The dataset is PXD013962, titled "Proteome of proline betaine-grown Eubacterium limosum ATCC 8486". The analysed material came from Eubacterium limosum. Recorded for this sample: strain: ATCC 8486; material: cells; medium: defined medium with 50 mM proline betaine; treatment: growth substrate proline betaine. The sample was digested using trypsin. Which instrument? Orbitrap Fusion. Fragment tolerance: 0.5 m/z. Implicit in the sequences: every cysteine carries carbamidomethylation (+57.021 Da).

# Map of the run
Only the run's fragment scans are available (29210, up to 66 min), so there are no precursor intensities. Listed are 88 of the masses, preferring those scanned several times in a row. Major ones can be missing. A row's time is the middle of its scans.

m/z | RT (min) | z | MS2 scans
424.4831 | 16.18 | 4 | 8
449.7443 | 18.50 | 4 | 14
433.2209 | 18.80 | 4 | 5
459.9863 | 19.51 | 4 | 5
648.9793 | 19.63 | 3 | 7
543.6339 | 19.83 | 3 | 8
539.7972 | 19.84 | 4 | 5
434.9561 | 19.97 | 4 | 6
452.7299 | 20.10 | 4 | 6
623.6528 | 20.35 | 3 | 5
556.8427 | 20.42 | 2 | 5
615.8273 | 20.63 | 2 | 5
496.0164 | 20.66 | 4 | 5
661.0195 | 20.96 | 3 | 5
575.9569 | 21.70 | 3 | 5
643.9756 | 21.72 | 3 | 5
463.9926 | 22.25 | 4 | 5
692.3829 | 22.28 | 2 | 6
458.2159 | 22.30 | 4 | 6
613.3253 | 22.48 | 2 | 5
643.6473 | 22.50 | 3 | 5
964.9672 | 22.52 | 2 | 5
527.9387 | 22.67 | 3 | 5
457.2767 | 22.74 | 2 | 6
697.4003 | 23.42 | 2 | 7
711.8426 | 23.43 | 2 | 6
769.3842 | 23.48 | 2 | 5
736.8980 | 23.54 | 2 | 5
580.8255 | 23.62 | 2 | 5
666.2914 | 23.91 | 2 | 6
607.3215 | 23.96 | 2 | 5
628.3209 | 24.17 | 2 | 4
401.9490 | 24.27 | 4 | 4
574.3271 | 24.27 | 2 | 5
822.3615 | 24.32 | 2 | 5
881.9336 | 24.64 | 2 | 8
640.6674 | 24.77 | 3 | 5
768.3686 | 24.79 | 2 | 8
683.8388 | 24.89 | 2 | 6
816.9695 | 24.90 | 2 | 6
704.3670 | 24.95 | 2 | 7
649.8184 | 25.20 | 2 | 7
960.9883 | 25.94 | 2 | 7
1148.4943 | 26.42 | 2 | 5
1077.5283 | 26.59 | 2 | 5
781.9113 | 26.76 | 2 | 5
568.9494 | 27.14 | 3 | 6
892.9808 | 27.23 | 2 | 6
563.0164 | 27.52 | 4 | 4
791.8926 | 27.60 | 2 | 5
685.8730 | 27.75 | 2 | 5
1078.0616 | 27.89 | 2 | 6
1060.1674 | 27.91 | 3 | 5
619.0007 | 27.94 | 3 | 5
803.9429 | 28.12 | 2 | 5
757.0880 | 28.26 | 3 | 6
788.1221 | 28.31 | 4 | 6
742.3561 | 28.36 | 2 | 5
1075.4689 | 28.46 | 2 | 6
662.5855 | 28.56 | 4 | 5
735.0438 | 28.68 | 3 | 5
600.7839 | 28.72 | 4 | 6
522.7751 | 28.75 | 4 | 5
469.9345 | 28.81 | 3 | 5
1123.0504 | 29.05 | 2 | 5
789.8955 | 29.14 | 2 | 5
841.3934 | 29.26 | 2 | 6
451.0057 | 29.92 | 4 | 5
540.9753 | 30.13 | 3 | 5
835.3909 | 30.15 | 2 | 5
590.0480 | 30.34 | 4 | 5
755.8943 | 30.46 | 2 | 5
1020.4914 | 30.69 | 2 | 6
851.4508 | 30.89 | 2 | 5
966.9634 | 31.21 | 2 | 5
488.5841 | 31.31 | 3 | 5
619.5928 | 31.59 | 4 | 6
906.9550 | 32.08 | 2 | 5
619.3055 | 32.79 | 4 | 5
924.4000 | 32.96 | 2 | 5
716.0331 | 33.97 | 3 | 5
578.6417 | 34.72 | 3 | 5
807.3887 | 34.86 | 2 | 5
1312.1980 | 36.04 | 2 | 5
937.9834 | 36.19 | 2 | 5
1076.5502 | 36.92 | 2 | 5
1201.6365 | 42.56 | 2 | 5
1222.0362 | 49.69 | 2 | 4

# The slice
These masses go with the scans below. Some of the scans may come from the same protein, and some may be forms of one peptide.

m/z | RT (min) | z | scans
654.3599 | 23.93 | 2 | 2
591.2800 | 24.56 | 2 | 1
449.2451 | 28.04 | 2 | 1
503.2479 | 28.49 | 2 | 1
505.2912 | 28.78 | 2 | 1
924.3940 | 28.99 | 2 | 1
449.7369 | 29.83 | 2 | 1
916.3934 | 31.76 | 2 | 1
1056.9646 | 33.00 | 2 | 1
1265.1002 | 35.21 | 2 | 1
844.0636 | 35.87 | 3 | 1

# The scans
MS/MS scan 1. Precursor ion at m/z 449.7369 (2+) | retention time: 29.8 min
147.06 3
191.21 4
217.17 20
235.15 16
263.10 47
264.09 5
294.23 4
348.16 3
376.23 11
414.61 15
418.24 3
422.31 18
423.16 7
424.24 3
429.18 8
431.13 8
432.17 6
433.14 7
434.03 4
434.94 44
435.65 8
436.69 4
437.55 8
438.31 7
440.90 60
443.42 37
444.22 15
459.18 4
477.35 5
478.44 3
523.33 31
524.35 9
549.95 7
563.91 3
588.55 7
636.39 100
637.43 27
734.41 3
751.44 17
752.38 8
Peptide matches:
#1 FN(deam)LTGAFK	high, 99%
Assignments:
* 636.39 = y6
* 440.90 = p-H2O++
* 263.10 = b2
* 523.33 = y5
* 637.43 = y6 isotope
* 422.31 = y4
* 751.44 = y7
* 235.15 = a2
* 376.23 = b3
* 524.35 = y5 isotope
* 423.16 = y4 isotope
* 477.35 = b4
* 294.23 = y2
* 459.18 = b4-H2O
* 147.06 = y1

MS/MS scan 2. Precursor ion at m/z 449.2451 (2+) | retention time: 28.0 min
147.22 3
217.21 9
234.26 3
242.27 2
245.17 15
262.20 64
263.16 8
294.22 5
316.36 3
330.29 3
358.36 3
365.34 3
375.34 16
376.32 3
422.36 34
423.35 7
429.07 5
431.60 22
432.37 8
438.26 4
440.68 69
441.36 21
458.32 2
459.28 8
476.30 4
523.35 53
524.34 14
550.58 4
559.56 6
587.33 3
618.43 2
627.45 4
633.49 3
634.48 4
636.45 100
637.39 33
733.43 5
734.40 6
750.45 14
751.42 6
Relative to scan 1, the neutral mass is about 0.98 Da lighter. Recurring here: that scan's y1, y2, y4, y5 and y6.
Peptide matches:
#1 FNLTGAFK	high, 99%
Assignments:
* 636.45 = y6
* 440.68 = p-H2O++
* 262.20 = b2
* 523.35 = y5
* 422.36 = y4
* 637.39 = y6 isotope
* 375.34 = b3
* 245.17 = b2-NH3
* 524.34 = y5 isotope
* 750.45 = y7
* 459.28 = b4-NH3
* 423.35 = y4 isotope
* 751.42 = b7
* 734.40 = b7-NH3
* 294.22 = y2
* 476.30 = b4
* 234.26 = a2
* 376.32 = b3 isotope
* 147.22 = y1
* 587.33 = b6-NH3
* 358.36 = b3-NH3
* 365.34 = y3
* 618.43 = y6-H2O
* 458.32 = b4-H2O

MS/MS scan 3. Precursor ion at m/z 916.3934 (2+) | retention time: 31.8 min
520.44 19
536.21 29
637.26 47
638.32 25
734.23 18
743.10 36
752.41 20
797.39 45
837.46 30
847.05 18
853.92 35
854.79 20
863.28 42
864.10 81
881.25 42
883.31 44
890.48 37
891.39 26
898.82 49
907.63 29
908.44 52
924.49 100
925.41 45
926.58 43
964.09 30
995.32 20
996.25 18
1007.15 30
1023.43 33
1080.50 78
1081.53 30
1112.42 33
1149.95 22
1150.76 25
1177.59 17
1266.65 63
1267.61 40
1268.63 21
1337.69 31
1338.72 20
Peptide matches:
#1 SMEFAGEGVSSLTMDDR	high, 99%
Assignments:
* 924.49 = y8
* 1080.50 = y10
* 1266.65 = y12
* 908.44 = b9
* 637.26 = y5
* 925.41 = y8 isotope
* 1267.61 = y12 isotope
* 890.48 = b9-H2O
* 743.10 = y14++
* 1023.43 = y9
* 1337.69 = y13
* 1081.53 = y10 isotope
* 837.46 = y7
* 907.63 = p-H2O++
* 536.21 = y4
* 891.39 = b9-H2O isotope
* 638.32 = y5 isotope
* 752.41 = b7
* 1338.72 = y13 isotope
* 734.23 = b7-H2O or y14-H2O++
* 1177.59 = b12-H2O

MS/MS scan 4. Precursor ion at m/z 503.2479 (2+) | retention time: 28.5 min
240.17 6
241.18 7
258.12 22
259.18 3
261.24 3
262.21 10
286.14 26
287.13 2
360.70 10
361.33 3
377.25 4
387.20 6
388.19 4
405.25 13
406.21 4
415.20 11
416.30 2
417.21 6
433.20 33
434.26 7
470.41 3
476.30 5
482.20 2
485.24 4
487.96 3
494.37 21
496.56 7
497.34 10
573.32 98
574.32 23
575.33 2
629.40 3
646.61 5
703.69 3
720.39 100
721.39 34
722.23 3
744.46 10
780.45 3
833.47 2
Peptide matches:
#1 N(deam)GIFPVDDK	high, 98%
Assignments:
* 720.39 = y6
* 573.32 = y5
* 721.39 = y6 isotope
* 433.20 = b4
* 286.14 = b3
* 574.32 = y5 isotope
* 258.12 = a3
* 494.37 = p-H2O++
* 405.25 = a4
* 415.20 = b4-H2O
* 360.70 = y6++
* 744.46 = b7
* 262.21 = y2
* 434.26 = b4 isotope
* 476.30 = y4
* 377.25 = y3
* 629.40 = b6
* 833.47 = y7

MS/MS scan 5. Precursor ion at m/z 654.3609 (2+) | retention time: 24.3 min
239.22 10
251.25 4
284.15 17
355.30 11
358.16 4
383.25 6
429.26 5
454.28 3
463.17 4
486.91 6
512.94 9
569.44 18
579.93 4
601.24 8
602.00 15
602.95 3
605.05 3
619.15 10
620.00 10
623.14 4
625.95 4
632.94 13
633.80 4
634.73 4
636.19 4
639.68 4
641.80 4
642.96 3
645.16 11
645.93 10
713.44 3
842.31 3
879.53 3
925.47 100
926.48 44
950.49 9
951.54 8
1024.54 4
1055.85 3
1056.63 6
Peptide matches:
#1 VALVPDHFAPNK	high, 99%
Assignments:
* 925.47 = y8
* 926.48 = y8 isotope
* 569.44 = y10++
* 284.15 = b3
* 645.16 = p-H2O++
* 355.30 = a4
* 512.94 = y9++
* 950.49 = b9
* 383.25 = b4
* 429.26 = y4
* 463.17 = y8++
* 1024.54 = y9
* 358.16 = y3
* 879.53 = b8
* 605.05 = y11++
* 713.44 = y6

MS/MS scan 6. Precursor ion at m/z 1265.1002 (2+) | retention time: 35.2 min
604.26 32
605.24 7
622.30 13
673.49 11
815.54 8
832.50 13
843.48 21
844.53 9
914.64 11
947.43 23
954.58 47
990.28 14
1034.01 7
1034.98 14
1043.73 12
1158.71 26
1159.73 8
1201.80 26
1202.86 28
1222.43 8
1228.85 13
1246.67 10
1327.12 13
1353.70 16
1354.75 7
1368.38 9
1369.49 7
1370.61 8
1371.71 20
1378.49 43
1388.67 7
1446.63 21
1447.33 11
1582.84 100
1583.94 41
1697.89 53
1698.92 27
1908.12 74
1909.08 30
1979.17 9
Peptide matches:
#1 ECFNAPIDPNNVDEAGLNALIDK	fairly high, 90%
Assignments:
* 1582.84 = y15
* 1908.12 = y18
* 1697.89 = y16
* 954.58 = y18++
* 1583.94 = y15 isotope
* 604.26 = b5-H2O
* 1909.08 = y18 isotope
* 1698.92 = y16 isotope
* 1158.71 = y11 or b10
* 947.43 = b8
* 843.48 = y8
* 1371.71 = b12 or y13
* 1353.70 = b12-H2O or y13-H2O
* 990.28 = y19++
* 832.50 = b7
* 622.30 = b5
* 1043.73 = y10
* 914.64 = y9
* 673.49 = y6
* 1979.17 = y19
* 844.53 = y8 isotope
* 815.54 = b7-NH3

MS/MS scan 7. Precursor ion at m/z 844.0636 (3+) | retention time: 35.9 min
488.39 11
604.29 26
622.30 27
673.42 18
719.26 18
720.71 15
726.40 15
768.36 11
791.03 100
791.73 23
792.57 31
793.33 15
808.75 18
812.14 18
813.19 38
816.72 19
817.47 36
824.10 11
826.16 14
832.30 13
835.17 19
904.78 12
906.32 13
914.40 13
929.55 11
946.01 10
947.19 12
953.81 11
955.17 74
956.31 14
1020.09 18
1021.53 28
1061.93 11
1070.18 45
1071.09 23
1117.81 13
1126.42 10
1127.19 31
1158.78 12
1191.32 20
Peptide matches:
#1 ECFNAPIDPNN(deam)VDEAGLNALIDK	low, 45%
#2 ECFNAPIDPN(deam)NVDEAGLNALIDK	low, 40%
Assignments for the leading candidate:
* 955.17 = y18++
* 792.57 = y15++
* 622.30 = b5
* 604.29 = b5-H2O
* 808.75 = b14++
* 673.42 = y6
* 719.26 = b6
* 832.30 = b7
* 914.40 = y9
* 488.39 = y4
* 929.55 = b17++ or b8-H2O

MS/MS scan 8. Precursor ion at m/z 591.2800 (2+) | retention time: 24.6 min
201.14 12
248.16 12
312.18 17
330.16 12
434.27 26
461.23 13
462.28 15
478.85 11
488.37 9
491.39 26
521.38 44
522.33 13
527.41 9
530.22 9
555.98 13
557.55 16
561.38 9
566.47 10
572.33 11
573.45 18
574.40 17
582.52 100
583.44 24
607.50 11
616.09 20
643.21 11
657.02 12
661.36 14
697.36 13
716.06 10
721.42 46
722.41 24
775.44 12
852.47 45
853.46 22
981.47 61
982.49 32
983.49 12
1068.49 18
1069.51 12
Peptide matches:
#1 LSEMEASWTK	high, 99%
Assignments:
* 582.52 = p-H2O++
* 981.47 = y8
* 721.42 = y6
* 852.47 = y7
* 521.38 = y4
* 982.49 = y8 isotope
* 491.39 = y8++
* 434.27 = y3
* 722.41 = y6 isotope
* 853.46 = y7 isotope
* 1068.49 = y9
* 312.18 = b3-H2O
* 661.36 = b6
* 522.33 = y4 isotope
* 461.23 = b4
* 248.16 = y2
* 1069.51 = y9 isotope
* 201.14 = b2
* 330.16 = b3
* 572.33 = b5-H2O

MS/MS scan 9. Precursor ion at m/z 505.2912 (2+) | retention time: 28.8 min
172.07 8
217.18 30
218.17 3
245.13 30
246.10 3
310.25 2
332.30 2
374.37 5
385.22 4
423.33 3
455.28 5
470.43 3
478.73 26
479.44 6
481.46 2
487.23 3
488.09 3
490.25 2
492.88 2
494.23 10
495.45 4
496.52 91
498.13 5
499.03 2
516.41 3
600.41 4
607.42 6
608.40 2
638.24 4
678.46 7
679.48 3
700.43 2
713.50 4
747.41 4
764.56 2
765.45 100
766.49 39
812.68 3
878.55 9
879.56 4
Peptide matches:
#1 MLSAIALYK	high, 99%
Assignments:
* 765.45 = y7
* 496.52 = p-H2O++
* 766.49 = y7 isotope
* 245.13 = b2
* 217.18 = a2
* 494.23 = y4
* 878.55 = y8
* 678.46 = y6
* 607.42 = y5
* 385.22 = b4-H2O
* 879.56 = y8 isotope
* 747.41 = y7-H2O
* 679.48 = y6 isotope
* 423.33 = y3
* 516.41 = b5
* 700.43 = b7
* 310.25 = y2
* 332.30 = b3
* 608.40 = y5 isotope

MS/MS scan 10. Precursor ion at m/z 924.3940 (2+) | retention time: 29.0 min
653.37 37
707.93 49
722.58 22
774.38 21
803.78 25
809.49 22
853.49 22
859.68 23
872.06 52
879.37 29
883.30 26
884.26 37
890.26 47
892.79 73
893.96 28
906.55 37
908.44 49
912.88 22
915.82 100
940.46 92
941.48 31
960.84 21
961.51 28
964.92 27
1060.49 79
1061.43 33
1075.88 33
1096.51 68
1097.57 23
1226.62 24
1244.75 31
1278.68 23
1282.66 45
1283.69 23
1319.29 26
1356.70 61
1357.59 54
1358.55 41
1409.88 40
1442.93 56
Against scan 3, this peptide measures about 16.00 Da heavier. Shared peaks include that scan's b9. Moved by the same mass: that scan's y5 to 653.37, y7 to 853.49, y8 to 940.46, y10 to 1096.51, y12 to 1282.66.
Peptide matches:
#1 SMEFAGEGVSSLTM(ox)DDR	fairly high, 90%
Assignments:
* 915.82 = p-H2O++
* 940.46 = y8
* 1096.51 = y10
* 908.44 = b9
* 1282.66 = y12
* 653.37 = y5
* 941.48 = y8 isotope
* 1097.57 = y10 isotope
* 1278.68 = b13-H2O
* 1283.69 = y12 isotope
* 809.49 = b8
* 853.49 = y7

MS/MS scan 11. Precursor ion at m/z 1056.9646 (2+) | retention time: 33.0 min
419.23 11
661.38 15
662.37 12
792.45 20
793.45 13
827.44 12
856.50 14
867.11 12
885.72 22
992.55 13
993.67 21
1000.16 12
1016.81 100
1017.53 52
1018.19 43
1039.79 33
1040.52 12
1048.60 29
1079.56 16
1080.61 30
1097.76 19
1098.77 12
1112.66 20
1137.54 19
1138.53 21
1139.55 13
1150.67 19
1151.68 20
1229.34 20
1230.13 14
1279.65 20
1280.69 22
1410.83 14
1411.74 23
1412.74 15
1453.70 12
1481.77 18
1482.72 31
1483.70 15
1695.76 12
Peptide matches:
#1 AGEADGMAMEASSLMLEGSQK	fairly high, 90%
Assignments:
* 1279.65 = y12
* 792.45 = y7
* 1150.67 = y11
* 1481.77 = y14
* 1079.56 = y10
* 661.38 = y6
* 1410.83 = y13
* 992.55 = y9
* 419.23 = y4

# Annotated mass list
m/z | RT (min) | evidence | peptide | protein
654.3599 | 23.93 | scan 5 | VALVPDHFAPNK | leuC
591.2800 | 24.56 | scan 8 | LSEMEASWTK | DUF6376 family protein (A0AAC9QUV8)
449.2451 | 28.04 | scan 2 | FNLTGAFK | leuC
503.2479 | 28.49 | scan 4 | N(deam)GIFPVDDK | leuC
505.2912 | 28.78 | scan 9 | MLSAIALYK | DUF6376 family protein (A0AAC9QUV8)
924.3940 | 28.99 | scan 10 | SMEFAGEGVSSLTM(ox)DDR | leuC
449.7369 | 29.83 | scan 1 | FN(deam)LTGAFK | leuC
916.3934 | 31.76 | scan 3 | SMEFAGEGVSSLTMDDR | leuC
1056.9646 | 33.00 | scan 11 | AGEADGMAMEASSLMLEGSQK | DUF6376 family protein (A0AAC9QUV8)
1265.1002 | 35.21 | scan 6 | ECFNAPIDPNNVDEAGLNALIDK | DUF6376 family protein (A0AAC9QUV8)
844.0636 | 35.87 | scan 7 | ECFNAPIDPNN(deam)VDEAGLNALIDK (site uncertain) | DUF6376 family protein (A0AAC9QUV8)

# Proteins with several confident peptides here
- Scans 1, 2, 3, 4, 5 and 10: 4 peptides of 3-isopropylmalate dehydratase large subunit (leuC, A0AAC9QY92). These scans cover residues 60-71, 163-170, 195-211 and 225-233 of its 420 residues.
- Scans 6, 7, 8, 9 and 11: 4 peptides of DUF6376 family protein (B2M23_13075, A0AAC9QUV8). These scans cover residues 72-81 and 105-157 of its 164 residues.